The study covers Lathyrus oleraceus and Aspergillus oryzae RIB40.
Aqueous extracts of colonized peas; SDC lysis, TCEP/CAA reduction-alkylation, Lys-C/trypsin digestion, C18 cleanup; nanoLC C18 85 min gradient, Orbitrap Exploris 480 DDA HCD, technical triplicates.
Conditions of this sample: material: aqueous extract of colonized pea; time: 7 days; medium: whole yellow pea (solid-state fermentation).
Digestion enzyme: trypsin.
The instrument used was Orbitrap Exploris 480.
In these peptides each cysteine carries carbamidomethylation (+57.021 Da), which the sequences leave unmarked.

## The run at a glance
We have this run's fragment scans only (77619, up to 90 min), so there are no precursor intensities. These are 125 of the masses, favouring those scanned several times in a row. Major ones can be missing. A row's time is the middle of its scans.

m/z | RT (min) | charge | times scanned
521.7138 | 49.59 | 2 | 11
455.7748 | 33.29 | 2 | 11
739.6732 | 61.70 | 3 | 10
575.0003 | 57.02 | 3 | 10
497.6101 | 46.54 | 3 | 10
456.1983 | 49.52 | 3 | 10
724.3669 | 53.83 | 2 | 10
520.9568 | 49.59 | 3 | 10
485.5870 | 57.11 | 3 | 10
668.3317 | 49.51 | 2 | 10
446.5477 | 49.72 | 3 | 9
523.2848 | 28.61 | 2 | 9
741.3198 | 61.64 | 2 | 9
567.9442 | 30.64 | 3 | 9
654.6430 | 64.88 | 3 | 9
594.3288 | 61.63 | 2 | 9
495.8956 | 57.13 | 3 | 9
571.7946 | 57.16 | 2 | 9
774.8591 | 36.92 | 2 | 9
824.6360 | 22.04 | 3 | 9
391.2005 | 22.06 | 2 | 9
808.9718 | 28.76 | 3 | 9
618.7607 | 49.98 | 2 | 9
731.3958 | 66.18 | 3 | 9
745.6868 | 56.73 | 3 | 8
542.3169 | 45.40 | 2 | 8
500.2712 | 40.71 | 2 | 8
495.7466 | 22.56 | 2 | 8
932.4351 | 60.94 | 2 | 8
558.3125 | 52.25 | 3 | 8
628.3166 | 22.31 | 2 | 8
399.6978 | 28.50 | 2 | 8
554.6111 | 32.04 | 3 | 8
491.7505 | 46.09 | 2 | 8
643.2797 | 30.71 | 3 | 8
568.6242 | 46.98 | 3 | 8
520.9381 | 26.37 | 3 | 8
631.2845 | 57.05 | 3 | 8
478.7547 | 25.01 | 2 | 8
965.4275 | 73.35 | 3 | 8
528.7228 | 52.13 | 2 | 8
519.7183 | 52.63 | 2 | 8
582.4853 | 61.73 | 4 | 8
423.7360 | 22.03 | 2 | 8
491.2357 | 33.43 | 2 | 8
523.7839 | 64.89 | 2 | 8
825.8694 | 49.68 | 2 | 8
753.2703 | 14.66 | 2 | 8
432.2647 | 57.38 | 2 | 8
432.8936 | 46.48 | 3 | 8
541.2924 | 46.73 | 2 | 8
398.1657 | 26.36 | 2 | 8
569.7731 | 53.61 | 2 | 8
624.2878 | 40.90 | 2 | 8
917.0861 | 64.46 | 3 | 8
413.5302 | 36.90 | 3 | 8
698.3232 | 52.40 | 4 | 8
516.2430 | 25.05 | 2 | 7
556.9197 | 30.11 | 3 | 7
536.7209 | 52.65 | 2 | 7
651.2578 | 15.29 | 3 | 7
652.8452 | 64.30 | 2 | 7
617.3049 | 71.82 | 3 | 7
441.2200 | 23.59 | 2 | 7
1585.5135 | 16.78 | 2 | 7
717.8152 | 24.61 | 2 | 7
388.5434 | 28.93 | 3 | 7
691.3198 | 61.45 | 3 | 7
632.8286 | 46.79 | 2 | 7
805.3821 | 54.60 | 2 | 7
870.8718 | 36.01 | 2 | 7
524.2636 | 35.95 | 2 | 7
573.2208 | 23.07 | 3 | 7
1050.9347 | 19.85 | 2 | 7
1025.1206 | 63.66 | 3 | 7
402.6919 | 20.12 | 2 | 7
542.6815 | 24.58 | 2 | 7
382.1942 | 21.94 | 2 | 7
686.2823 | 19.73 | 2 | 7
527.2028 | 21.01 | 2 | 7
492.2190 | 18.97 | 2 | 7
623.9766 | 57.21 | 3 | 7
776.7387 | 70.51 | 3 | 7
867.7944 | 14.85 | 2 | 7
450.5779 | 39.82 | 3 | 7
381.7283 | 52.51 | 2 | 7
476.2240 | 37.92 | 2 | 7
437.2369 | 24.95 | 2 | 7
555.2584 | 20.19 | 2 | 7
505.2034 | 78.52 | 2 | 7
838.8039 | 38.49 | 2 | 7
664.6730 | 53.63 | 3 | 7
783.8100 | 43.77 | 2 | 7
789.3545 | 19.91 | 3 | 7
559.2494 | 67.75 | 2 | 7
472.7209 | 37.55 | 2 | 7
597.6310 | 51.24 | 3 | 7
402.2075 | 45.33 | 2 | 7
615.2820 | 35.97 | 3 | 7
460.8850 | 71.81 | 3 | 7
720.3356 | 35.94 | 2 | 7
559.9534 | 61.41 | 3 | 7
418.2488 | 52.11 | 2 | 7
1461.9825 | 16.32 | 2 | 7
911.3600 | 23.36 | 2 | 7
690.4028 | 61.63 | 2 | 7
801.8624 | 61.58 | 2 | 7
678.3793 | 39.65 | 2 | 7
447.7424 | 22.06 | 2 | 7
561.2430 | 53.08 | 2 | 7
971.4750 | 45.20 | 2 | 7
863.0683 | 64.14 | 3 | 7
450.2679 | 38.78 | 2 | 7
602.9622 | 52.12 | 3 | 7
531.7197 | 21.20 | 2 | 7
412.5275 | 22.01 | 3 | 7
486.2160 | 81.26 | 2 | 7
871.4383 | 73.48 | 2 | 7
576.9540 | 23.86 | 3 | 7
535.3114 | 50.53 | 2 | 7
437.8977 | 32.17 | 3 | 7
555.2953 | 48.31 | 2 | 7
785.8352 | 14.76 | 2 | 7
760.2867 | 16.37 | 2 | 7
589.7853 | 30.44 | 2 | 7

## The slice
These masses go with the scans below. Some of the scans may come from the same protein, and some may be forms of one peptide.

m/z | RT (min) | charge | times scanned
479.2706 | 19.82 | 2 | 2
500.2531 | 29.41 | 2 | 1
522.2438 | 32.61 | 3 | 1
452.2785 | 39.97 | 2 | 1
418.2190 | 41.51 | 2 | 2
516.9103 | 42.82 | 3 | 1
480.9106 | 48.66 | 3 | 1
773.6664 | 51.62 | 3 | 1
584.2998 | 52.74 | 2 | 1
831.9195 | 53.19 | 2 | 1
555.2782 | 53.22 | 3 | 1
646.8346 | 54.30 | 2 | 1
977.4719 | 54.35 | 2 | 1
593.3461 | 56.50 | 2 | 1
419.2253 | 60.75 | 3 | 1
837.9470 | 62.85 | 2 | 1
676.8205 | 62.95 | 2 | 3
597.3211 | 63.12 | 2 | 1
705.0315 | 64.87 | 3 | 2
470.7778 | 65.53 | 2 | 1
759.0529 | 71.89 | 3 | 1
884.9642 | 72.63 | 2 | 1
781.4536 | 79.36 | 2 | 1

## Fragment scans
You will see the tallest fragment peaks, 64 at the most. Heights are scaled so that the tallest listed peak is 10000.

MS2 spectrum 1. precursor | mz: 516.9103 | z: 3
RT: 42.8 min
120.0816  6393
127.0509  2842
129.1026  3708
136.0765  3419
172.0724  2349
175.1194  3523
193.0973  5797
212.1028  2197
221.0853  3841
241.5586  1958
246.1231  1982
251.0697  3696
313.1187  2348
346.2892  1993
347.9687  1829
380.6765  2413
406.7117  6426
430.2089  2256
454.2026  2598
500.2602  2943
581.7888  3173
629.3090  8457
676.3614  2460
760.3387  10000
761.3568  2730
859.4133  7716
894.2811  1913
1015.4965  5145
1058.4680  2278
Best hit: GGGGGTFGVVMESTHR
Probability correct: 0.99
Protein: DNA, SC026 (AO090026000766, Q2UE45)
Ion assignments:
120.0816  6393 [immonium F]
127.0509  2842 [unassigned]
129.1026  3708 [unassigned]
136.0765  3419 [unassigned]
172.0724  2349 [b3+]
175.1194  3523 [y1+]
193.0973  5797 [unassigned]
212.1028  2197 [unassigned]
221.0853  3841 [unassigned]
241.5586  1958 [unassigned]
246.1231  1982 [unassigned]
251.0697  3696 [unassigned]
313.1187  2348 [unassigned]
346.2892  1993 [unassigned]
347.9687  1829 [unassigned]
380.6765  2413 [y6++]
406.7117  6426 [unassigned]
430.2089  2256 [y7++]
454.2026  2598 [unassigned]
500.2602  2943 [y4+]
581.7888  3173 [y10++]
629.3090  8457 [y5+]
676.3614  2460 [unassigned]
760.3387  10000 [y6+]
761.3568  2730 [unassigned]
859.4133  7716 [y7+]
894.2811  1913 [unassigned]
1015.4965  5145 [y9+]
1058.4680  2278 [unassigned]

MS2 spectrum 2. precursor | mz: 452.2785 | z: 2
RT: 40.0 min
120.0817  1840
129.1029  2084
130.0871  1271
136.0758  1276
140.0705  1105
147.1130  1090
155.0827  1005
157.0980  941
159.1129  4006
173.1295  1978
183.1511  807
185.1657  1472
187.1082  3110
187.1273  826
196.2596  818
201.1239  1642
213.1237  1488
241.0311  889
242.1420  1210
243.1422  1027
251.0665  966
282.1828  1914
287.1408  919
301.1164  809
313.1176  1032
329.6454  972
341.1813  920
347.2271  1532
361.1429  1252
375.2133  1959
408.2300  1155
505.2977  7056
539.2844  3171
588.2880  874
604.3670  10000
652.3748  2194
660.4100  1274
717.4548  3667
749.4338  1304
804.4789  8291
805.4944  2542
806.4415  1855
Best hit: VSIVSASIK
Probability correct: 0.99
Protein: DNA, SC026 (AO090026000766, Q2UE45)
Ion assignments:
120.0817  1840 [unassigned]
129.1029  2084 [y1-H2O+]
130.0871  1271 [y1-NH3+]
136.0758  1276 [unassigned]
140.0705  1105 [unassigned]
147.1130  1090 [y1+]
155.0827  1005 [unassigned]
157.0980  941 [unassigned]
159.1129  4006 [a2+]
173.1295  1978 [unassigned]
183.1511  807 [unassigned]
185.1657  1472 [unassigned]
187.1082  3110 [b2+]
187.1273  826 [unassigned]
196.2596  818 [unassigned]
201.1239  1642 [y4-NH3++]
213.1237  1488 [unassigned]
241.0311  889 [unassigned]
242.1420  1210 [unassigned]
243.1422  1027 [unassigned]
251.0665  966 [unassigned]
282.1828  1914 [b3-H2O+]
287.1408  919 [unassigned]
301.1164  809 [unassigned]
313.1176  1032 [unassigned]
329.6454  972 [unassigned]
341.1813  920 [unassigned]
347.2271  1532 [y3+]
361.1429  1252 [unassigned]
375.2133  1959 [unassigned]
408.2300  1155 [unassigned]
505.2977  7056 [y5+]
539.2844  3171 [unassigned]
588.2880  874 [unassigned]
604.3670  10000 [y6+]
652.3748  2194 [unassigned]
660.4100  1274 [unassigned]
717.4548  3667 [y7+]
749.4338  1304 [unassigned]
804.4789  8291 [y8+]
805.4944  2542 [unassigned]
806.4415  1855 [unassigned]

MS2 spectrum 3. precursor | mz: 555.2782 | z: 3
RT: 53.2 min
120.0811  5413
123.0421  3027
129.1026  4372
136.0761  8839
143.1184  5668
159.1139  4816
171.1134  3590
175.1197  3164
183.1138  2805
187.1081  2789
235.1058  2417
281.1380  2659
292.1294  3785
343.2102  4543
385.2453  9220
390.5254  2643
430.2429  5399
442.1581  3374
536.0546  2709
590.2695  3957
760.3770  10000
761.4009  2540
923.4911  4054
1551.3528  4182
Best hit: AVDNQLYVGLCSPAR with an M+1 precursor
Probability correct: 0.70
Could also be: AVDN(deam)QLYVGLCSPAR 0.15
Either deamidation, or the instrument picked a heavier isotope.
Protein: DNA, SC003 (AO090003000448, Q2ULD8)
Ion assignments under the best match:
120.0811  5413 [unassigned]
123.0421  3027 [unassigned]
129.1026  4372 [unassigned]
136.0761  8839 [immonium Y]
143.1184  5668 [a2+]
159.1139  4816 [unassigned]
171.1134  3590 [b2+]
175.1197  3164 [y1+]
183.1138  2805 [unassigned]
187.1081  2789 [unassigned]
235.1058  2417 [unassigned]
281.1380  2659 [unassigned]
292.1294  3785 [unassigned]
343.2102  4543 [y3+]
385.2453  9220 [unassigned]
390.5254  2643 [unassigned]
430.2429  5399 [y4+]
442.1581  3374 [unassigned]
536.0546  2709 [unassigned]
590.2695  3957 [y5+]
760.3770  10000 [y7+]
761.4009  2540 [unassigned]
923.4911  4054 [unassigned]
1551.3528  4182 [unassigned]

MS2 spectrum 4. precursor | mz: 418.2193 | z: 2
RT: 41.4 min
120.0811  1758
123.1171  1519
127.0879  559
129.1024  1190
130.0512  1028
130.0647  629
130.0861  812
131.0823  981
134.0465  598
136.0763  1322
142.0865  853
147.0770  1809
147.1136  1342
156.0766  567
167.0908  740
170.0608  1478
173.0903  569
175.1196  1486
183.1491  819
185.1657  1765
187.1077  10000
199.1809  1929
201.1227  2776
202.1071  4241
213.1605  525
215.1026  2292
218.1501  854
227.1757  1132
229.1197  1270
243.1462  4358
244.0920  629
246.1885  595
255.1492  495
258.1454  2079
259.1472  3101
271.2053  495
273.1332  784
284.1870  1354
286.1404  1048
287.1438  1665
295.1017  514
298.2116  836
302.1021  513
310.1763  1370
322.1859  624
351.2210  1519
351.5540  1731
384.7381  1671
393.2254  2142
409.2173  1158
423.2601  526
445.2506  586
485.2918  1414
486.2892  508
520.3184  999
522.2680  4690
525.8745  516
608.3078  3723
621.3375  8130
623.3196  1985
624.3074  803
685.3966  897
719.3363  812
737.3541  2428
Best hit: DVVEAFR
Probability correct: 0.80
Protein: DNA, SC026 (AO090026000766, Q2UE45), if the peptide is right
Ion assignments:
120.0811  1758 [immonium F]
123.1171  1519 [unassigned]
127.0879  559 [unassigned]
129.1024  1190 [unassigned]
130.0512  1028 [unassigned]
130.0647  629 [unassigned]
130.0861  812 [unassigned]
131.0823  981 [unassigned]
134.0465  598 [unassigned]
136.0763  1322 [unassigned]
142.0865  853 [unassigned]
147.0770  1809 [unassigned]
147.1136  1342 [unassigned]
156.0766  567 [unassigned]
167.0908  740 [unassigned]
170.0608  1478 [unassigned]
173.0903  569 [unassigned]
175.1196  1486 [y1+]
183.1491  819 [unassigned]
185.1657  1765 [unassigned]
187.1077  10000 [a2+]
199.1809  1929 [unassigned]
201.1227  2776 [unassigned]
202.1071  4241 [unassigned]
213.1605  525 [unassigned]
215.1026  2292 [b2+]
218.1501  854 [unassigned]
227.1757  1132 [unassigned]
229.1197  1270 [unassigned]
243.1462  4358 [unassigned]
244.0920  629 [unassigned]
246.1885  595 [unassigned]
255.1492  495 [unassigned]
258.1454  2079 [unassigned]
259.1472  3101 [unassigned]
271.2053  495 [unassigned]
273.1332  784 [unassigned]
284.1870  1354 [unassigned]
286.1404  1048 [unassigned]
287.1438  1665 [unassigned]
295.1017  514 [unassigned]
298.2116  836 [unassigned]
302.1021  513 [unassigned]
310.1763  1370 [unassigned]
322.1859  624 [y2+]
351.2210  1519 [unassigned]
351.5540  1731 [unassigned]
384.7381  1671 [unassigned]
393.2254  2142 [y3+]
409.2173  1158 [prec-H2O++]
423.2601  526 [unassigned]
445.2506  586 [unassigned]
485.2918  1414 [unassigned]
486.2892  508 [unassigned]
520.3184  999 [unassigned]
522.2680  4690 [y4+]
525.8745  516 [unassigned]
608.3078  3723 [unassigned]
621.3375  8130 [y5+]
623.3196  1985 [unassigned]
624.3074  803 [unassigned]
685.3966  897 [unassigned]
719.3363  812 [unassigned]
737.3541  2428 [unassigned]

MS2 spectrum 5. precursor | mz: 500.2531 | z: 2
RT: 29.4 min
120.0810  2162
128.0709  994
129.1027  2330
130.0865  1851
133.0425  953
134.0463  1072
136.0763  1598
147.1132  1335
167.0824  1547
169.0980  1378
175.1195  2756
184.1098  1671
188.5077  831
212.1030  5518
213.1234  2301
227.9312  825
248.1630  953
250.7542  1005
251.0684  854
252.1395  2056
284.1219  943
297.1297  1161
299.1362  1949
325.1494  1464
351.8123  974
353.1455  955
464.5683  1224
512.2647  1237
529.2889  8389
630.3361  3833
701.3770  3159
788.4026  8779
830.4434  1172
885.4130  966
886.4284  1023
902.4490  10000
Best hit: PNSATPAWR
Probability correct: 0.99
Protein: DNA, SC026 (AO090026000766, Q2UE45)
Ion assignments:
120.0810  2162 [unassigned]
128.0709  994 [unassigned]
129.1027  2330 [unassigned]
130.0865  1851 [unassigned]
133.0425  953 [unassigned]
134.0463  1072 [unassigned]
136.0763  1598 [unassigned]
147.1132  1335 [unassigned]
167.0824  1547 [unassigned]
169.0980  1378 [internal PA]
175.1195  2756 [y1+]
184.1098  1671 [a2+]
188.5077  831 [unassigned]
212.1030  5518 [b2+]
213.1234  2301 [unassigned]
227.9312  825 [unassigned]
248.1630  953 [unassigned]
250.7542  1005 [unassigned]
251.0684  854 [unassigned]
252.1395  2056 [unassigned]
284.1219  943 [unassigned]
297.1297  1161 [unassigned]
299.1362  1949 [b3+]
325.1494  1464 [unassigned]
351.8123  974 [unassigned]
353.1455  955 [b4-NH3+]
464.5683  1224 [unassigned]
512.2647  1237 [y4-NH3+]
529.2889  8389 [y4+]
630.3361  3833 [y5+]
701.3770  3159 [y6+]
788.4026  8779 [y7+]
830.4434  1172 [unassigned]
885.4130  966 [unassigned]
886.4284  1023 [unassigned]
902.4490  10000 [y8+]

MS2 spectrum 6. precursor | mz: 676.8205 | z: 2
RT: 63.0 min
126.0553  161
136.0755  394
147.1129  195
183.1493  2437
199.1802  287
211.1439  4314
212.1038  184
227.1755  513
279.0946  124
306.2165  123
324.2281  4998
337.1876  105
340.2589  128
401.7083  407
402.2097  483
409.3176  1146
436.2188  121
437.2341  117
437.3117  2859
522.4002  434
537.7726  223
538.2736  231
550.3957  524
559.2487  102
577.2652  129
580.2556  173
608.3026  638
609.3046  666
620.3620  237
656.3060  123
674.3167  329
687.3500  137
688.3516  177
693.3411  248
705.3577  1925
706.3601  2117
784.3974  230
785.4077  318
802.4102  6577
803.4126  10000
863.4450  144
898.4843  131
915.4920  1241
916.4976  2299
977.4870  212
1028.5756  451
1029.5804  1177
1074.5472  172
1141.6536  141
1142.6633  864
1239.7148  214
Best hit: YDPNGLLSCWK
Probability correct: 0.90
Protein: DNA, SC026 (AO090026000766, Q2UE45)
Ion assignments:
126.0553  161 [unassigned]
136.0755  394 [immonium Y]
147.1129  195 [y1+]
183.1493  2437 [unassigned]
199.1802  287 [unassigned]
211.1439  4314 [unassigned]
212.1038  184 [unassigned]
227.1755  513 [unassigned]
279.0946  124 [b2+]
306.2165  123 [unassigned]
324.2281  4998 [unassigned]
337.1876  105 [unassigned]
340.2589  128 [unassigned]
401.7083  407 [unassigned]
402.2097  483 [unassigned]
409.3176  1146 [unassigned]
436.2188  121 [unassigned]
437.2341  117 [unassigned]
437.3117  2859 [unassigned]
522.4002  434 [unassigned]
537.7726  223 [y9++]
538.2736  231 [y9++ 13C]
550.3957  524 [unassigned]
559.2487  102 [unassigned]
577.2652  129 [unassigned]
580.2556  173 [y4+]
608.3026  638 [unassigned]
609.3046  666 [unassigned]
620.3620  237 [unassigned]
656.3060  123 [unassigned]
674.3167  329 [unassigned]
687.3500  137 [unassigned]
688.3516  177 [unassigned]
693.3411  248 [y5+]
705.3577  1925 [unassigned]
706.3601  2117 [unassigned]
784.3974  230 [unassigned]
785.4077  318 [unassigned]
802.4102  6577 [unassigned]
803.4126  10000 [unassigned]
863.4450  144 [y7+]
898.4843  131 [unassigned]
915.4920  1241 [unassigned]
916.4976  2299 [unassigned]
977.4870  212 [y8+]
1028.5756  451 [unassigned]
1029.5804  1177 [unassigned]
1074.5472  172 [y9+]
1141.6536  141 [unassigned]
1142.6633  864 [unassigned]
1239.7148  214 [unassigned]

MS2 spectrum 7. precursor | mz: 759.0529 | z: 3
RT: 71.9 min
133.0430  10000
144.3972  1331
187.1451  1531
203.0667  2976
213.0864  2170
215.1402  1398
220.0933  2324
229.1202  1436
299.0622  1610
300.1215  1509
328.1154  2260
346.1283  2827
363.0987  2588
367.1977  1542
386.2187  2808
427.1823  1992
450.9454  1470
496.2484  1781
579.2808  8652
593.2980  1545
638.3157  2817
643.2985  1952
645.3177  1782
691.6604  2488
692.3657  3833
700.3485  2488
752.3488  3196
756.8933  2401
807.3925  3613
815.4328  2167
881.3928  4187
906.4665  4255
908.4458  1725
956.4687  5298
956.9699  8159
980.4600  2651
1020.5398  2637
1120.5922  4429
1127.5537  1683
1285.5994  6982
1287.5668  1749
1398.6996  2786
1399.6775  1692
Best hit: ESEVLSPGNQLTIVDLPDYGK with an M+1 precursor
Probability correct: 0.90
Protein: DNA, SC003 (AO090003000448, Q2ULD8)
Ion assignments:
133.0430  10000 [unassigned]
144.3972  1331 [unassigned]
187.1451  1531 [unassigned]
203.0667  2976 [unassigned]
213.0864  2170 [unassigned]
215.1402  1398 [unassigned]
220.0933  2324 [unassigned]
229.1202  1436 [unassigned]
299.0622  1610 [unassigned]
300.1215  1509 [unassigned]
328.1154  2260 [b3-H2O+]
346.1283  2827 [b3+]
363.0987  2588 [unassigned]
367.1977  1542 [y3+]
386.2187  2808 [unassigned]
427.1823  1992 [b4-H2O+]
450.9454  1470 [unassigned]
496.2484  1781 [unassigned]
579.2808  8652 [y5+]
593.2980  1545 [unassigned]
638.3157  2817 [unassigned]
643.2985  1952 [unassigned]
645.3177  1782 [b6+]
691.6604  2488 [unassigned]
692.3657  3833 [y6+]
700.3485  2488 [unassigned]
752.3488  3196 [unassigned]
756.8933  2401 [unassigned]
807.3925  3613 [y7+]
815.4328  2167 [y15++]
881.3928  4187 [unassigned]
906.4665  4255 [y8+]
908.4458  1725 [unassigned]
956.4687  5298 [unassigned]
956.9699  8159 [unassigned]
980.4600  2651 [unassigned]
1020.5398  2637 [y19-H2O++]
1120.5922  4429 [y10+]
1127.5537  1683 [unassigned]
1285.5994  6982 [unassigned]
1287.5668  1749 [unassigned]
1398.6996  2786 [unassigned]
1399.6775  1692 [unassigned]

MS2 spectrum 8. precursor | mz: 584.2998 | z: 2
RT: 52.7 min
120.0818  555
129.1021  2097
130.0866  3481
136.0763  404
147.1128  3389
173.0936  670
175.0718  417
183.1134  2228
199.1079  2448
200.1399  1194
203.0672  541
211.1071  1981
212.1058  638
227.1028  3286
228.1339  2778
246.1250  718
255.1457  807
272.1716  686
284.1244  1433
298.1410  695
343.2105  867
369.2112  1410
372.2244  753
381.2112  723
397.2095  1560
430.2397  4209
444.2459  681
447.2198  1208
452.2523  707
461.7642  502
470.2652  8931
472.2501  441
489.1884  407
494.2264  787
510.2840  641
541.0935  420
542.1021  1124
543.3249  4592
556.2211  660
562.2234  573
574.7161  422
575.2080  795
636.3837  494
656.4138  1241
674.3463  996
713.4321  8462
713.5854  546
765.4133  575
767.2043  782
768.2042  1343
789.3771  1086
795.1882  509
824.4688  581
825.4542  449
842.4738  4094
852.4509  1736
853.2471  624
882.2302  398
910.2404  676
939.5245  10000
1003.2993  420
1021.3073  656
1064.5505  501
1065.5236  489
Best hit: DSLSEAIAYAK
Probability correct: 0.90
Protein: DNA, SC026 (AO090026000766, Q2UE45)
Ion assignments:
120.0818  555 [unassigned]
129.1021  2097 [y1-H2O+]
130.0866  3481 [y1-NH3+]
136.0763  404 [immonium Y]
147.1128  3389 [y1+]
173.0936  670 [unassigned]
175.0718  417 [a2+]
183.1134  2228 [unassigned]
199.1079  2448 [unassigned]
200.1399  1194 [y2-H2O+]
203.0672  541 [b2+]
211.1071  1981 [unassigned]
212.1058  638 [unassigned]
227.1028  3286 [unassigned]
228.1339  2778 [unassigned]
246.1250  718 [unassigned]
255.1457  807 [unassigned]
272.1716  686 [unassigned]
284.1244  1433 [unassigned]
298.1410  695 [b3-H2O+]
343.2105  867 [unassigned]
369.2112  1410 [unassigned]
372.2244  753 [unassigned]
381.2112  723 [y3+]
397.2095  1560 [unassigned]
430.2397  4209 [unassigned]
444.2459  681 [unassigned]
447.2198  1208 [unassigned]
452.2523  707 [y4+]
461.7642  502 [unassigned]
470.2652  8931 [unassigned]
472.2501  441 [unassigned]
489.1884  407 [unassigned]
494.2264  787 [unassigned]
510.2840  641 [unassigned]
541.0935  420 [unassigned]
542.1021  1124 [unassigned]
543.3249  4592 [unassigned]
556.2211  660 [unassigned]
562.2234  573 [unassigned]
574.7161  422 [unassigned]
575.2080  795 [unassigned]
636.3837  494 [y6+]
656.4138  1241 [unassigned]
674.3463  996 [unassigned]
713.4321  8462 [unassigned]
713.5854  546 [unassigned]
765.4133  575 [y7+]
767.2043  782 [unassigned]
768.2042  1343 [unassigned]
789.3771  1086 [unassigned]
795.1882  509 [unassigned]
824.4688  581 [unassigned]
825.4542  449 [unassigned]
842.4738  4094 [unassigned]
852.4509  1736 [y8+]
853.2471  624 [unassigned]
882.2302  398 [unassigned]
910.2404  676 [unassigned]
939.5245  10000 [unassigned]
1003.2993  420 [unassigned]
1021.3073  656 [unassigned]
1064.5505  501 [unassigned]
1065.5236  489 [unassigned]

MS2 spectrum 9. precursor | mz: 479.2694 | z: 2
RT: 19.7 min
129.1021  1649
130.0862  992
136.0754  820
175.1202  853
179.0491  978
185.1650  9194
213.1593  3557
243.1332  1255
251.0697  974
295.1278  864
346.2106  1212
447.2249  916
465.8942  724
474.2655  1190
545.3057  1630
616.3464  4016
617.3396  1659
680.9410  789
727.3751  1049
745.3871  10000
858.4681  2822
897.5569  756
Best hit: VLEAAQAGAK
Probability correct: 0.99
Protein: DNA, SC003 (AO090003000448, Q2ULD8)
Ion assignments:
129.1021  1649 [y1-H2O+]
130.0862  992 [y1-NH3+]
136.0754  820 [unassigned]
175.1202  853 [unassigned]
179.0491  978 [unassigned]
185.1650  9194 [a2+]
213.1593  3557 [b2+]
243.1332  1255 [internal LE]
251.0697  974 [unassigned]
295.1278  864 [unassigned]
346.2106  1212 [y4+]
447.2249  916 [unassigned]
465.8942  724 [unassigned]
474.2655  1190 [y5+]
545.3057  1630 [y6+]
616.3464  4016 [y7+]
617.3396  1659 [unassigned]
680.9410  789 [unassigned]
727.3751  1049 [y8-H2O+]
745.3871  10000 [y8+]
858.4681  2822 [y9+]
897.5569  756 [unassigned]

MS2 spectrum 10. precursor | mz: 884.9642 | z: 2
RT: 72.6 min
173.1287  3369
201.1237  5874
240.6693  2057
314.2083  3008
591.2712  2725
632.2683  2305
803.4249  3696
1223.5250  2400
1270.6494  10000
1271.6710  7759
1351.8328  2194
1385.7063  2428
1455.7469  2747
Best hit: SLIANPAAEVLVEAEDK
Probability correct: 0.90
Protein: DNA, SC003 (AO090003000448, Q2ULD8)
Ion assignments:
173.1287  3369 [a2+]
201.1237  5874 [b2+]
240.6693  2057 [unassigned]
314.2083  3008 [b3+]
591.2712  2725 [y5+]
632.2683  2305 [unassigned]
803.4249  3696 [y7+]
1223.5250  2400 [unassigned]
1270.6494  10000 [y12+]
1271.6710  7759 [unassigned]
1351.8328  2194 [unassigned]
1385.7063  2428 [unassigned]
1455.7469  2747 [y14+]

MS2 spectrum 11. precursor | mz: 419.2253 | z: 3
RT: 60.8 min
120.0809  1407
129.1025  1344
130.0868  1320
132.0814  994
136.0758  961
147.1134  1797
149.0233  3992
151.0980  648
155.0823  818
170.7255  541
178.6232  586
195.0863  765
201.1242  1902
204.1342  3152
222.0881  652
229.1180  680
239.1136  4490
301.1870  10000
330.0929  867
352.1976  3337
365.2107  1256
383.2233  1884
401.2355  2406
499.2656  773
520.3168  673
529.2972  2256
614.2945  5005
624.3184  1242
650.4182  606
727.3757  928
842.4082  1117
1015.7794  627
Best hit: THLFDIDIPGK
Probability correct: 0.99
Protein: DNA, SC003 (AO090003000448, Q2ULD8)
Ion assignments:
120.0809  1407 [immonium F]
129.1025  1344 [y1-H2O+]
130.0868  1320 [y1-NH3+]
132.0814  994 [unassigned]
136.0758  961 [unassigned]
147.1134  1797 [y1+]
149.0233  3992 [unassigned]
151.0980  648 [y3++]
155.0823  818 [internal PG]
170.7255  541 [unassigned]
178.6232  586 [unassigned]
195.0863  765 [unassigned]
201.1242  1902 [internal DI-CO]
204.1342  3152 [y2+]
222.0881  652 [unassigned]
229.1180  680 [internal DI]
239.1136  4490 [b2+]
301.1870  10000 [y3+]
330.0929  867 [unassigned]
352.1976  3337 [b3+]
365.2107  1256 [unassigned]
383.2233  1884 [unassigned]
401.2355  2406 [unassigned]
499.2656  773 [b4+]
520.3168  673 [unassigned]
529.2972  2256 [y5+]
614.2945  5005 [b5+]
624.3184  1242 [unassigned]
650.4182  606 [unassigned]
727.3757  928 [b6+]
842.4082  1117 [b7+]
1015.7794  627 [unassigned]

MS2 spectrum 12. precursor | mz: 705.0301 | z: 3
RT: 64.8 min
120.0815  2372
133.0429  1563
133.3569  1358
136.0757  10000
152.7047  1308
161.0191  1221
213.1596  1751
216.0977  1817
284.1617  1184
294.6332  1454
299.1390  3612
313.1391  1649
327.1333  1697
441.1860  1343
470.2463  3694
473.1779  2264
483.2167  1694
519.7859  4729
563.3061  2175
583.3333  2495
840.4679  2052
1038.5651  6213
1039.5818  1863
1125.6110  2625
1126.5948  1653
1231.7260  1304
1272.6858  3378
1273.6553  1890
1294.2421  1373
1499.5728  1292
Best hit: YYNTSLVFSPTGSLIGTHR
Probability correct: 0.90
Protein: DNA, SC003 (AO090003000448, Q2ULD8)
Ion assignments:
120.0815  2372 [immonium F]
133.0429  1563 [unassigned]
133.3569  1358 [unassigned]
136.0757  10000 [immonium Y]
152.7047  1308 [unassigned]
161.0191  1221 [unassigned]
213.1596  1751 [internal LV]
216.0977  1817 [internal NT]
284.1617  1184 [unassigned]
294.6332  1454 [unassigned]
299.1390  3612 [a2+]
313.1391  1649 [unassigned]
327.1333  1697 [b2+]
441.1860  1343 [unassigned]
470.2463  3694 [y4+]
473.1779  2264 [unassigned]
483.2167  1694 [unassigned]
519.7859  4729 [y10++]
563.3061  2175 [y11++]
583.3333  2495 [y5+]
840.4679  2052 [y8+]
1038.5651  6213 [y10+]
1039.5818  1863 [unassigned]
1125.6110  2625 [y11+]
1126.5948  1653 [unassigned]
1231.7260  1304 [unassigned]
1272.6858  3378 [y12+]
1273.6553  1890 [unassigned]
1294.2421  1373 [unassigned]
1499.5728  1292 [unassigned]

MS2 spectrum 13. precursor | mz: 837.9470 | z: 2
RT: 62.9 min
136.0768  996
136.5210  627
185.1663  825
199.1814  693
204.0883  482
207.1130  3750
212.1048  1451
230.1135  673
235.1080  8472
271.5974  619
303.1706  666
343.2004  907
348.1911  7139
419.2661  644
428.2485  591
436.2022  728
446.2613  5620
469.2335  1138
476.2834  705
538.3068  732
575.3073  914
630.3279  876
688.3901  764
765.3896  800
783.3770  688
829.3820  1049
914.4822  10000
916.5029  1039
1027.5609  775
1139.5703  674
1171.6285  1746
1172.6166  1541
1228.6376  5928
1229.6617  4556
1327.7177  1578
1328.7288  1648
Best hit: AYLVGGSIPELEPTTK
Probability correct: 0.99
Protein: DNA, SC003 (AO090003000448, Q2ULD8)
Ion assignments:
136.0768  996 [immonium Y]
136.5210  627 [unassigned]
185.1663  825 [unassigned]
199.1814  693 [unassigned]
204.0883  482 [unassigned]
207.1130  3750 [a2+]
212.1048  1451 [unassigned]
230.1135  673 [unassigned]
235.1080  8472 [b2+]
271.5974  619 [unassigned]
303.1706  666 [unassigned]
343.2004  907 [unassigned]
348.1911  7139 [b3+]
419.2661  644 [unassigned]
428.2485  591 [y4-H2O+]
436.2022  728 [unassigned]
446.2613  5620 [y4+]
469.2335  1138 [internal PELE]
476.2834  705 [unassigned]
538.3068  732 [unassigned]
575.3073  914 [y5+]
630.3279  876 [b7-H2O+]
688.3901  764 [y6+]
765.3896  800 [unassigned]
783.3770  688 [unassigned]
829.3820  1049 [unassigned]
914.4822  10000 [y8+]
916.5029  1039 [unassigned]
1027.5609  775 [y9+]
1139.5703  674 [unassigned]
1171.6285  1746 [y11+]
1172.6166  1541 [unassigned]
1228.6376  5928 [y12+]
1229.6617  4556 [b12+]
1327.7177  1578 [y13+]
1328.7288  1648 [y13+ 13C]

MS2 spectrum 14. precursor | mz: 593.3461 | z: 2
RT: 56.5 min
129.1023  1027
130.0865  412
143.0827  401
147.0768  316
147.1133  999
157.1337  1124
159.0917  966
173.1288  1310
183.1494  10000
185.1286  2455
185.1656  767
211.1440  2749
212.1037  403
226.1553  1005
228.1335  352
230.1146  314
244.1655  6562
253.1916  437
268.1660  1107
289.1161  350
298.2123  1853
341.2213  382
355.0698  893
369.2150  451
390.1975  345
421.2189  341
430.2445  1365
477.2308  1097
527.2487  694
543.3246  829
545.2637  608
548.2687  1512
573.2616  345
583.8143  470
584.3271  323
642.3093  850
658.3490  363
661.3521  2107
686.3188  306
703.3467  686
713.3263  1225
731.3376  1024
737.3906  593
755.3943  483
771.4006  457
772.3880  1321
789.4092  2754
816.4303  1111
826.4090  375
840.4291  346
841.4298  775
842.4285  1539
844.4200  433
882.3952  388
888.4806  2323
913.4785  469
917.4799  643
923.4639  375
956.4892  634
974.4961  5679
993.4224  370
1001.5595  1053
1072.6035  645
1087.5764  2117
Best hit: LALVQLASGADK
Probability correct: 0.99
Protein: DNA, SC003 (AO090003000448, Q2ULD8)
Ion assignments:
129.1023  1027 [y1-H2O+]
130.0865  412 [y1-NH3+]
143.0827  401 [unassigned]
147.0768  316 [unassigned]
147.1133  999 [y1+]
157.1337  1124 [a2+]
159.0917  966 [unassigned]
173.1288  1310 [unassigned]
183.1494  10000 [unassigned]
185.1286  2455 [b2+]
185.1656  767 [unassigned]
211.1440  2749 [unassigned]
212.1037  403 [unassigned]
226.1553  1005 [unassigned]
228.1335  352 [unassigned]
230.1146  314 [unassigned]
244.1655  6562 [unassigned]
253.1916  437 [unassigned]
268.1660  1107 [unassigned]
289.1161  350 [unassigned]
298.2123  1853 [b3+]
341.2213  382 [internal LVQ]
355.0698  893 [unassigned]
369.2150  451 [unassigned]
390.1975  345 [y4+]
421.2189  341 [unassigned]
430.2445  1365 [unassigned]
477.2308  1097 [y5+]
527.2487  694 [unassigned]
543.3246  829 [unassigned]
545.2637  608 [unassigned]
548.2687  1512 [y6+]
573.2616  345 [unassigned]
583.8143  470 [unassigned]
584.3271  323 [unassigned]
642.3093  850 [unassigned]
658.3490  363 [unassigned]
661.3521  2107 [y7+]
686.3188  306 [unassigned]
703.3467  686 [unassigned]
713.3263  1225 [unassigned]
731.3376  1024 [unassigned]
737.3906  593 [unassigned]
755.3943  483 [unassigned]
771.4006  457 [y8-H2O+]
772.3880  1321 [y8-NH3+]
789.4092  2754 [y8+]
816.4303  1111 [unassigned]
826.4090  375 [unassigned]
840.4291  346 [unassigned]
841.4298  775 [unassigned]
842.4285  1539 [unassigned]
844.4200  433 [unassigned]
882.3952  388 [unassigned]
888.4806  2323 [y9+]
913.4785  469 [unassigned]
917.4799  643 [unassigned]
923.4639  375 [unassigned]
956.4892  634 [unassigned]
974.4961  5679 [unassigned]
993.4224  370 [unassigned]
1001.5595  1053 [y10+]
1072.6035  645 [y11+]
1087.5764  2117 [unassigned]

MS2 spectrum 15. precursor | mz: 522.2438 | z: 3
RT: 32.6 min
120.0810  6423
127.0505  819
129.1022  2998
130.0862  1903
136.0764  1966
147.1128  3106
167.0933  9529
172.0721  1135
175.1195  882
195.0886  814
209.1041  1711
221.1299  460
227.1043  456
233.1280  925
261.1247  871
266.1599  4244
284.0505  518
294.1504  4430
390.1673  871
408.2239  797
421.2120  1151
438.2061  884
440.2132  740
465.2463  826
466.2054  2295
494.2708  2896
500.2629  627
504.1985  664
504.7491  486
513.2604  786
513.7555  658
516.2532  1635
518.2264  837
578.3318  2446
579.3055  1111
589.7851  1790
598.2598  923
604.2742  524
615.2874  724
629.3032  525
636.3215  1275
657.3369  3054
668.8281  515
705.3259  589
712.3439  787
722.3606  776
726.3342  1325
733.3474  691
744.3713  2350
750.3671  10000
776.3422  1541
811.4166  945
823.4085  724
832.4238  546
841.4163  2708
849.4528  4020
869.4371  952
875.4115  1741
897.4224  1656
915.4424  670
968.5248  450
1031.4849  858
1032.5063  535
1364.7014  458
Relative to scan 1, the neutral mass is about 16.00 Da heavier. Shared peaks include that scan's b3+, y1+, y4+ and y5+. Moved by the same mass, divided by the ion's charge: scan 1's y6+ to 776.3422, y7+ to 875.4115, y7++ to 438.2061, y9+ to 1031.4849, y10++ to 589.7851.
Best hit: GGGGGTFGVVM(ox)ESTHR
Probability correct: 0.99
Protein: DNA, SC026 (AO090026000766, Q2UE45)
Ion assignments:
120.0810  6423 [immonium F]
127.0505  819 [unassigned]
129.1022  2998 [unassigned]
130.0862  1903 [unassigned]
136.0764  1966 [unassigned]
147.1128  3106 [unassigned]
167.0933  9529 [unassigned]
172.0721  1135 [b3+]
175.1195  882 [y1+]
195.0886  814 [unassigned]
209.1041  1711 [unassigned]
221.1299  460 [unassigned]
227.1043  456 [unassigned]
233.1280  925 [unassigned]
261.1247  871 [unassigned]
266.1599  4244 [unassigned]
284.0505  518 [unassigned]
294.1504  4430 [unassigned]
390.1673  871 [unassigned]
408.2239  797 [unassigned]
421.2120  1151 [unassigned]
438.2061  884 [y7++]
440.2132  740 [unassigned]
465.2463  826 [unassigned]
466.2054  2295 [unassigned]
494.2708  2896 [unassigned]
500.2629  627 [y4+]
504.1985  664 [unassigned]
504.7491  486 [unassigned]
513.2604  786 [unassigned]
513.7555  658 [unassigned]
516.2532  1635 [y9++]
518.2264  837 [unassigned]
578.3318  2446 [unassigned]
579.3055  1111 [unassigned]
589.7851  1790 [y10++]
598.2598  923 [unassigned]
604.2742  524 [unassigned]
615.2874  724 [unassigned]
629.3032  525 [y5+]
636.3215  1275 [unassigned]
657.3369  3054 [unassigned]
668.8281  515 [y12++]
705.3259  589 [unassigned]
712.3439  787 [y6-CH4SO+]
722.3606  776 [unassigned]
726.3342  1325 [unassigned]
733.3474  691 [unassigned]
744.3713  2350 [unassigned]
750.3671  10000 [unassigned]
776.3422  1541 [y6+]
811.4166  945 [unassigned]
823.4085  724 [unassigned]
832.4238  546 [unassigned]
841.4163  2708 [unassigned]
849.4528  4020 [unassigned]
869.4371  952 [unassigned]
875.4115  1741 [y7+]
897.4224  1656 [unassigned]
915.4424  670 [unassigned]
968.5248  450 [unassigned]
1031.4849  858 [y9+]
1032.5063  535 [unassigned]
1364.7014  458 [unassigned]

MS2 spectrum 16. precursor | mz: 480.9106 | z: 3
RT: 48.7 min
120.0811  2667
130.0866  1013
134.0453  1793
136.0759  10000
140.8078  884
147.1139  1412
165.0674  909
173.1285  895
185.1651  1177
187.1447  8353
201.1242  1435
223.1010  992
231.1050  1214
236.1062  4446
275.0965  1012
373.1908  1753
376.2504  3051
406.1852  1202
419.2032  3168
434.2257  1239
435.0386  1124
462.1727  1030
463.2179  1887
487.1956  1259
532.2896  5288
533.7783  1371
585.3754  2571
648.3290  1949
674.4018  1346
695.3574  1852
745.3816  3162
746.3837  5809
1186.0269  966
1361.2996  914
Best hit: RFDLYPDVSAEK with an M+1 precursor
Probability correct: 0.99
Protein: DNA, SC003 (AO090003000448, Q2ULD8)
Ion assignments:
120.0811  2667 [immonium F]
130.0866  1013 [y1-NH3+]
134.0453  1793 [unassigned]
136.0759  10000 [immonium Y]
140.8078  884 [unassigned]
147.1139  1412 [y1+]
165.0674  909 [unassigned]
173.1285  895 [unassigned]
185.1651  1177 [unassigned]
187.1447  8353 [unassigned]
201.1242  1435 [unassigned]
223.1010  992 [unassigned]
231.1050  1214 [unassigned]
236.1062  4446 [unassigned]
275.0965  1012 [unassigned]
373.1908  1753 [y7++]
376.2504  3051 [unassigned]
406.1852  1202 [unassigned]
419.2032  3168 [b3+]
434.2257  1239 [y4+]
435.0386  1124 [unassigned]
462.1727  1030 [unassigned]
463.2179  1887 [unassigned]
487.1956  1259 [unassigned]
532.2896  5288 [b4+]
533.7783  1371 [unassigned]
585.3754  2571 [unassigned]
648.3290  1949 [y6+]
674.4018  1346 [unassigned]
695.3574  1852 [b5+]
745.3816  3162 [y7+]
746.3837  5809 [y7+ 13C]
1186.0269  966 [unassigned]
1361.2996  914 [unassigned]

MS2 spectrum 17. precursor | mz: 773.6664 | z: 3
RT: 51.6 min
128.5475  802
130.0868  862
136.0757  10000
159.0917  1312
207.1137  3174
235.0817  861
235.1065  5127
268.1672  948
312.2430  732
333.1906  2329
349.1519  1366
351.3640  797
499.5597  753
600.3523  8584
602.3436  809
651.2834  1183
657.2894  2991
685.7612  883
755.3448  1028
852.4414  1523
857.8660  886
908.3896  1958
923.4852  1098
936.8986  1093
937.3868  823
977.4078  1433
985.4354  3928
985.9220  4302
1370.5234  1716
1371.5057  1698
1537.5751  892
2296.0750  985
Best hit: no peptide assigned

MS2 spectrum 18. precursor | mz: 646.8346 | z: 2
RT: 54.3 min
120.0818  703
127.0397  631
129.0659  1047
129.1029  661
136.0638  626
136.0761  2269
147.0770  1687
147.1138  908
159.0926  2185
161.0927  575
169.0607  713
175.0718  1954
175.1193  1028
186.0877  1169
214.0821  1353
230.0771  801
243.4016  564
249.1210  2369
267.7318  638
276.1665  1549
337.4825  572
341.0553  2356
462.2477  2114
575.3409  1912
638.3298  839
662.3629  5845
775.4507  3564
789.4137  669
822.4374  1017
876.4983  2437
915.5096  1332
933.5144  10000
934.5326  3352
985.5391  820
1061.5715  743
Best hit: SSGQGTLSLWTR
Probability correct: 0.99
Protein: DNA, SC026 (AO090026000766, Q2UE45)
Ion assignments:
120.0818  703 [unassigned]
127.0397  631 [unassigned]
129.0659  1047 [unassigned]
129.1029  661 [unassigned]
136.0638  626 [unassigned]
136.0761  2269 [unassigned]
147.0770  1687 [a2+]
147.1138  908 [unassigned]
159.0926  2185 [immonium W]
161.0927  575 [unassigned]
169.0607  713 [unassigned]
175.0718  1954 [b2+]
175.1193  1028 [y1+]
186.0877  1169 [internal GQ]
214.0821  1353 [b3-H2O+]
230.0771  801 [unassigned]
243.4016  564 [unassigned]
249.1210  2369 [unassigned]
267.7318  638 [unassigned]
276.1665  1549 [y2+]
337.4825  572 [unassigned]
341.0553  2356 [unassigned]
462.2477  2114 [y3+]
575.3409  1912 [y4+]
638.3298  839 [prec-NH3++]
662.3629  5845 [y5+]
775.4507  3564 [y6+]
789.4137  669 [unassigned]
822.4374  1017 [unassigned]
876.4983  2437 [y7+]
915.5096  1332 [y8-H2O+]
933.5144  10000 [y8+]
934.5326  3352 [unassigned]
985.5391  820 [unassigned]
1061.5715  743 [y9+]

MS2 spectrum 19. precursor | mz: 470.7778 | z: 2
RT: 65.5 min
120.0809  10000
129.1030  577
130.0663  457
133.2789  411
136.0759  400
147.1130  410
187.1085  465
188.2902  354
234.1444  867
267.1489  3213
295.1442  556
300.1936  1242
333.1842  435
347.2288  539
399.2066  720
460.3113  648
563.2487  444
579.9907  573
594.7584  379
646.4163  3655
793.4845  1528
Best hit: FFSVLLSK
Probability correct: 0.99
Protein: DNA, SC026 (AO090026000766, Q2UE45)
Ion assignments:
120.0809  10000 [immonium F]
129.1030  577 [y1-H2O+]
130.0663  457 [unassigned]
133.2789  411 [unassigned]
136.0759  400 [unassigned]
147.1130  410 [y1+]
187.1085  465 [internal SV]
188.2902  354 [unassigned]
234.1444  867 [y2+]
267.1489  3213 [a2+]
295.1442  556 [b2+]
300.1936  1242 [internal SVL]
333.1842  435 [unassigned]
347.2288  539 [y3+]
399.2066  720 [unassigned]
460.3113  648 [y4+]
563.2487  444 [unassigned]
579.9907  573 [unassigned]
594.7584  379 [unassigned]
646.4163  3655 [y6+]
793.4845  1528 [y7+]

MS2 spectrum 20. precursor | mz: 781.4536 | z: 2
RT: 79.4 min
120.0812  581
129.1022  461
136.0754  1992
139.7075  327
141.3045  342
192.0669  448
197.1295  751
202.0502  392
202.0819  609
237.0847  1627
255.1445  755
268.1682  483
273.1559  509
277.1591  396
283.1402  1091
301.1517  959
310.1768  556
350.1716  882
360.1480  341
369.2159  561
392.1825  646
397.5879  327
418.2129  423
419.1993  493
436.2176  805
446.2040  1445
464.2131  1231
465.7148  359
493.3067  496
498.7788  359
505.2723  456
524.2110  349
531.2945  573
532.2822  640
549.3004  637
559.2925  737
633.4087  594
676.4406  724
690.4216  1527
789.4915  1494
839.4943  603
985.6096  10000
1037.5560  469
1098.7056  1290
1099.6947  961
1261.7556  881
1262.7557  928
Best hit: GGSVYIPVVGPLLYK
Probability correct: 0.99
Protein: DNA, SC026 (AO090026000766, Q2UE45)
Ion assignments:
120.0812  581 [unassigned]
129.1022  461 [y1-H2O+]
136.0754  1992 [immonium Y]
139.7075  327 [unassigned]
141.3045  342 [unassigned]
192.0669  448 [unassigned]
197.1295  751 [internal PV]
202.0502  392 [unassigned]
202.0819  609 [b3+]
237.0847  1627 [unassigned]
255.1445  755 [unassigned]
268.1682  483 [internal GPL]
273.1559  509 [a4+]
277.1591  396 [unassigned]
283.1402  1091 [b4-H2O+]
301.1517  959 [b4+]
310.1768  556 [y2+]
350.1716  882 [internal SVY]
360.1480  341 [unassigned]
369.2159  561 [unassigned]
392.1825  646 [unassigned]
397.5879  327 [unassigned]
418.2129  423 [unassigned]
419.1993  493 [unassigned]
436.2176  805 [a5+]
446.2040  1445 [b5-H2O+]
464.2131  1231 [b5+]
465.7148  359 [unassigned]
493.3067  496 [y9++]
498.7788  359 [unassigned]
505.2723  456 [unassigned]
524.2110  349 [unassigned]
531.2945  573 [unassigned]
532.2822  640 [unassigned]
549.3004  637 [unassigned]
559.2925  737 [b6-H2O+]
633.4087  594 [y5+]
676.4406  724 [unassigned]
690.4216  1527 [y6+]
789.4915  1494 [y7+]
839.4943  603 [unassigned]
985.6096  10000 [y9+]
1037.5560  469 [unassigned]
1098.7056  1290 [y10+]
1099.6947  961 [unassigned]
1261.7556  881 [y11+]
1262.7557  928 [y11+ 13C]

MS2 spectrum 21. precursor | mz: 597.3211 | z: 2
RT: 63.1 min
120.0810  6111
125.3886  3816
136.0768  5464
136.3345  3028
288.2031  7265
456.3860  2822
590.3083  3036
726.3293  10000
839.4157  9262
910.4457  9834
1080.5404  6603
Best hit: IGLAICYDIR
Probability correct: 0.99
Protein: DNA, SC003 (AO090003000448, Q2ULD8)
Ion assignments:
120.0810  6111 [unassigned]
125.3886  3816 [unassigned]
136.0768  5464 [immonium Y]
136.3345  3028 [unassigned]
288.2031  7265 [y2+]
456.3860  2822 [unassigned]
590.3083  3036 [unassigned]
726.3293  10000 [y5+]
839.4157  9262 [y6+]
910.4457  9834 [y7+]
1080.5404  6603 [y9+]

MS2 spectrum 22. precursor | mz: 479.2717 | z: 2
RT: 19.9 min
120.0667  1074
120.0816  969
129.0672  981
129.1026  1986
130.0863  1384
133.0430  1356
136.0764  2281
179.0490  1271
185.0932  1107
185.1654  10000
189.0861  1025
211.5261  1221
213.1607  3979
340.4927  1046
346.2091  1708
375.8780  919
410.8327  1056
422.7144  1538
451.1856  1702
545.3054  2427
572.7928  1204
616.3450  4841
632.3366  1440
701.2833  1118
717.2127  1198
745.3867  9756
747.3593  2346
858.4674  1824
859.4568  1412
Same precursor as scan 9 and at about the same time. The peaks in common include that scan's b2+, y4+, y6+, y7+, y8+ and y9+.
Best hit: VLEAAQAGAK
Probability correct: 0.99
Protein: DNA, SC003 (AO090003000448, Q2ULD8)
Ion assignments:
120.0667  1074 [unassigned]
120.0816  969 [unassigned]
129.0672  981 [internal AG]
129.1026  1986 [y1-H2O+]
130.0863  1384 [y1-NH3+]
133.0430  1356 [unassigned]
136.0764  2281 [unassigned]
179.0490  1271 [unassigned]
185.0932  1107 [unassigned]
185.1654  10000 [a2+]
189.0861  1025 [unassigned]
211.5261  1221 [unassigned]
213.1607  3979 [b2+]
340.4927  1046 [unassigned]
346.2091  1708 [y4+]
375.8780  919 [unassigned]
410.8327  1056 [unassigned]
422.7144  1538 [unassigned]
451.1856  1702 [unassigned]
545.3054  2427 [y6+]
572.7928  1204 [unassigned]
616.3450  4841 [y7+]
632.3366  1440 [unassigned]
701.2833  1118 [unassigned]
717.2127  1198 [unassigned]
745.3867  9756 [y8+]
747.3593  2346 [unassigned]
858.4674  1824 [y9+]
859.4568  1412 [unassigned]

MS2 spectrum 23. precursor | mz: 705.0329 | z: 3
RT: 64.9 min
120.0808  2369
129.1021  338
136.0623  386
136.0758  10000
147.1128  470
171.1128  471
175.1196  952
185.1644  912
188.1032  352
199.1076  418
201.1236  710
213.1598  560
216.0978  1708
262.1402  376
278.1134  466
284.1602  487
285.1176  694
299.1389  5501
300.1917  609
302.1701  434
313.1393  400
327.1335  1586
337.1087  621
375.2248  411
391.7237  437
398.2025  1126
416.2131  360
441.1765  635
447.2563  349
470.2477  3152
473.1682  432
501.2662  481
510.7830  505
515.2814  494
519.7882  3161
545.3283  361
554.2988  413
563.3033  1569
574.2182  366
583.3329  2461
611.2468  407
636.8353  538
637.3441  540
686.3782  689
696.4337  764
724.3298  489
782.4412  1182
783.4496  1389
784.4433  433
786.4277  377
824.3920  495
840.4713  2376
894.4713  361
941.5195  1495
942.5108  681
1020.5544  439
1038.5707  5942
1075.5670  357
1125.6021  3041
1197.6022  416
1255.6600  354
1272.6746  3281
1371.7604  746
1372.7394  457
The same precursor as scan 12 and at about the same time. The peaks in common include scan 12's y4+, y5+, y8+, y10+, y10++, y11+, y11++ and y12+.
Best hit: YYNTSLVFSPTGSLIGTHR
Probability correct: 0.90
Protein: DNA, SC003 (AO090003000448, Q2ULD8)
Ion assignments:
120.0808  2369 [immonium F]
129.1021  338 [unassigned]
136.0623  386 [unassigned]
136.0758  10000 [immonium Y]
147.1128  470 [unassigned]
171.1128  471 [internal IG]
175.1196  952 [y1+]
185.1644  912 [internal LV-CO]
188.1032  352 [internal NT-CO]
199.1076  418 [internal PT]
201.1236  710 [internal SL]
213.1598  560 [internal LV]
216.0978  1708 [internal NT]
262.1402  376 [unassigned]
278.1134  466 [internal YN]
284.1602  487 [internal TSL-H2O]
285.1176  694 [unassigned]
299.1389  5501 [a2+]
300.1917  609 [internal SLV]
302.1701  434 [internal TSL]
313.1393  400 [unassigned]
327.1335  1586 [b2+]
337.1087  621 [unassigned]
375.2248  411 [unassigned]
391.7237  437 [unassigned]
398.2025  1126 [unassigned]
416.2131  360 [internal NTSL]
441.1765  635 [b3+]
447.2563  349 [unassigned]
470.2477  3152 [y4+]
473.1682  432 [unassigned]
501.2662  481 [unassigned]
510.7830  505 [y10-H2O++]
515.2814  494 [unassigned]
519.7882  3161 [y10++]
545.3283  361 [unassigned]
554.2988  413 [y11-H2O++]
563.3033  1569 [y11++]
574.2182  366 [unassigned]
583.3329  2461 [y5+]
611.2468  407 [b5-H2O+]
636.8353  538 [y12++]
637.3441  540 [unassigned]
686.3782  689 [y13++]
696.4337  764 [unassigned]
724.3298  489 [b6-H2O+]
782.4412  1182 [unassigned]
783.4496  1389 [y7+]
784.4433  433 [unassigned]
786.4277  377 [y15++]
824.3920  495 [b7-NH3+]
840.4713  2376 [y8+]
894.4713  361 [unassigned]
941.5195  1495 [y9+]
942.5108  681 [unassigned]
1020.5544  439 [y10-H2O+]
1038.5707  5942 [y10+]
1075.5670  357 [unassigned]
1125.6021  3041 [y11+]
1197.6022  416 [unassigned]
1255.6600  354 [y12-NH3+]
1272.6746  3281 [y12+]
1371.7604  746 [unassigned]
1372.7394  457 [unassigned]

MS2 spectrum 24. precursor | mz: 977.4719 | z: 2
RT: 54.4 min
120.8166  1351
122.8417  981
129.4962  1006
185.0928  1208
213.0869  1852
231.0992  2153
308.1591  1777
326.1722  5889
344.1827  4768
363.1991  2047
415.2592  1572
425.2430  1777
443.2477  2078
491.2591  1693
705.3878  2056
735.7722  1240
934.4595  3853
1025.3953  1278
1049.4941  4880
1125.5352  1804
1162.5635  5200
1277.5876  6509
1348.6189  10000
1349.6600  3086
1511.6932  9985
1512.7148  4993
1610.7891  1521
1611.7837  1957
Best hit: ETIVYADLDNDTIQSTR
Probability correct: 0.99
Protein: DNA, SC003 (AO090003000448, Q2ULD8)
Ion assignments:
120.8166  1351 [unassigned]
122.8417  981 [unassigned]
129.4962  1006 [unassigned]
185.0928  1208 [unassigned]
213.0869  1852 [b2-H2O+]
231.0992  2153 [b2+]
308.1591  1777 [unassigned]
326.1722  5889 [b3-H2O+]
344.1827  4768 [b3+]
363.1991  2047 [y3+]
415.2592  1572 [unassigned]
425.2430  1777 [b4-H2O+]
443.2477  2078 [b4+]
491.2591  1693 [y4+]
705.3878  2056 [y6+]
735.7722  1240 [unassigned]
934.4595  3853 [y8+]
1025.3953  1278 [unassigned]
1049.4941  4880 [y9+]
1125.5352  1804 [unassigned]
1162.5635  5200 [y10+]
1277.5876  6509 [y11+]
1348.6189  10000 [y12+]
1349.6600  3086 [unassigned]
1511.6932  9985 [y13+]
1512.7148  4993 [unassigned]
1610.7891  1521 [y14+]
1611.7837  1957 [y14+ 13C]

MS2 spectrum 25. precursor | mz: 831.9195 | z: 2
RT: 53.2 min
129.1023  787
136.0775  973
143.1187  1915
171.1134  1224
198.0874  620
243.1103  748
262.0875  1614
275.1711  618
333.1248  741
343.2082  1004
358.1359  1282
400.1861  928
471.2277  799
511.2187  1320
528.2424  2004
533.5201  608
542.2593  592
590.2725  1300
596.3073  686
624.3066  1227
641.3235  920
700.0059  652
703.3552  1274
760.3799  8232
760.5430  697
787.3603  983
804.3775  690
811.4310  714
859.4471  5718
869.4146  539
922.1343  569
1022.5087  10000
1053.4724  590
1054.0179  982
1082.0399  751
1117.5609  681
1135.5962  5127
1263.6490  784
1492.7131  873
Best hit: AVDNQLYVGLCSPAR
Probability correct: 0.99
Protein: DNA, SC003 (AO090003000448, Q2ULD8)
Ion assignments:
129.1023  787 [unassigned]
136.0775  973 [immonium Y]
143.1187  1915 [a2+]
171.1134  1224 [b2+]
198.0874  620 [unassigned]
243.1103  748 [internal NQ]
262.0875  1614 [unassigned]
275.1711  618 [unassigned]
333.1248  741 [unassigned]
343.2082  1004 [y3+]
358.1359  1282 [internal DNQ]
400.1861  928 [b4+]
471.2277  799 [unassigned]
511.2187  1320 [b5-NH3+]
528.2424  2004 [b5+]
533.5201  608 [unassigned]
542.2593  592 [unassigned]
590.2725  1300 [y5+]
596.3073  686 [unassigned]
624.3066  1227 [b6-NH3+]
641.3235  920 [b6+]
700.0059  652 [unassigned]
703.3552  1274 [y6+]
760.3799  8232 [y7+]
760.5430  697 [unassigned]
787.3603  983 [b7-NH3+]
804.3775  690 [b7+]
811.4310  714 [unassigned]
859.4471  5718 [y8+]
869.4146  539 [unassigned]
922.1343  569 [unassigned]
1022.5087  10000 [y9+]
1053.4724  590 [unassigned]
1054.0179  982 [unassigned]
1082.0399  751 [unassigned]
1117.5609  681 [unassigned]
1135.5962  5127 [y10+]
1263.6490  784 [y11+]
1492.7131  873 [y13+]

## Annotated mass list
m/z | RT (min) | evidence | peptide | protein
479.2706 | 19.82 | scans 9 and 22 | VLEAAQAGAK | DNA, SC003 (Q2ULD8)
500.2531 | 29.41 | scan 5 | PNSATPAWR | DNA, SC026 (Q2UE45)
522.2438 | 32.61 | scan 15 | GGGGGTFGVVM(ox)ESTHR | DNA, SC026 (Q2UE45)
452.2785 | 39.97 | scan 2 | VSIVSASIK | DNA, SC026 (Q2UE45)
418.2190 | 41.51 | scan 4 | DVVEAFR (uncertain) | DNA, SC026 (Q2UE45), if the peptide is right
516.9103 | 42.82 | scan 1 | GGGGGTFGVVMESTHR | DNA, SC026 (Q2UE45)
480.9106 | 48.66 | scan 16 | RFDLYPDVSAEK with an M+1 precursor | DNA, SC003 (Q2ULD8)
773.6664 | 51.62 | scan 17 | no label | -
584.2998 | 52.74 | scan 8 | DSLSEAIAYAK | DNA, SC026 (Q2UE45)
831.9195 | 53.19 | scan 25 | AVDNQLYVGLCSPAR | DNA, SC003 (Q2ULD8)
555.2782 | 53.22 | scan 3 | AVDNQLYVGLCSPAR with an M+1 precursor (uncertain) | DNA, SC003 (Q2ULD8)
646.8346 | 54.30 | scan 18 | SSGQGTLSLWTR | DNA, SC026 (Q2UE45)
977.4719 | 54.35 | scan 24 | ETIVYADLDNDTIQSTR | DNA, SC003 (Q2ULD8)
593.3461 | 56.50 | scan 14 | LALVQLASGADK | DNA, SC003 (Q2ULD8)
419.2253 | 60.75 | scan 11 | THLFDIDIPGK | DNA, SC003 (Q2ULD8)
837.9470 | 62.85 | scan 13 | AYLVGGSIPELEPTTK | DNA, SC003 (Q2ULD8)
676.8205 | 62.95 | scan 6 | YDPNGLLSCWK | DNA, SC026 (Q2UE45)
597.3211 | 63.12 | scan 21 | IGLAICYDIR | DNA, SC003 (Q2ULD8)
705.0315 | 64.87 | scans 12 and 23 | YYNTSLVFSPTGSLIGTHR | DNA, SC003 (Q2ULD8)
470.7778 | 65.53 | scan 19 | FFSVLLSK | DNA, SC026 (Q2UE45)
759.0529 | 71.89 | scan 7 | ESEVLSPGNQLTIVDLPDYGK with an M+1 precursor | DNA, SC003 (Q2ULD8)
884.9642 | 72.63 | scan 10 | SLIANPAAEVLVEAEDK | DNA, SC003 (Q2ULD8)
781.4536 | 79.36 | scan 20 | GGSVYIPVVGPLLYK | DNA, SC026 (Q2UE45)

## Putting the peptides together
- Scans 1, 2, 5, 6, 8, 15, 18, 19 and 20: 8 peptides of DNA, SC026 (AO090026000766, Q2UE45). These scans cover residues 163-174, 284-299, 304-312, 364-374, 431-453, 457-465 and 541-551 of its 569 residues. Scan 4 may belong here too.
- Scans 3, 7, 9, 10, 11, 12, 13, 14, 16, 21, 22, 23, 24 and 25: 11 peptides of DNA, SC003 (AO090003000448, Q2ULD8). These scans cover residues 11-22, 33-42, 91-106, 108-126, 128-138, 143-173, 212-226, 238-271 and 281-292 of its 292 residues.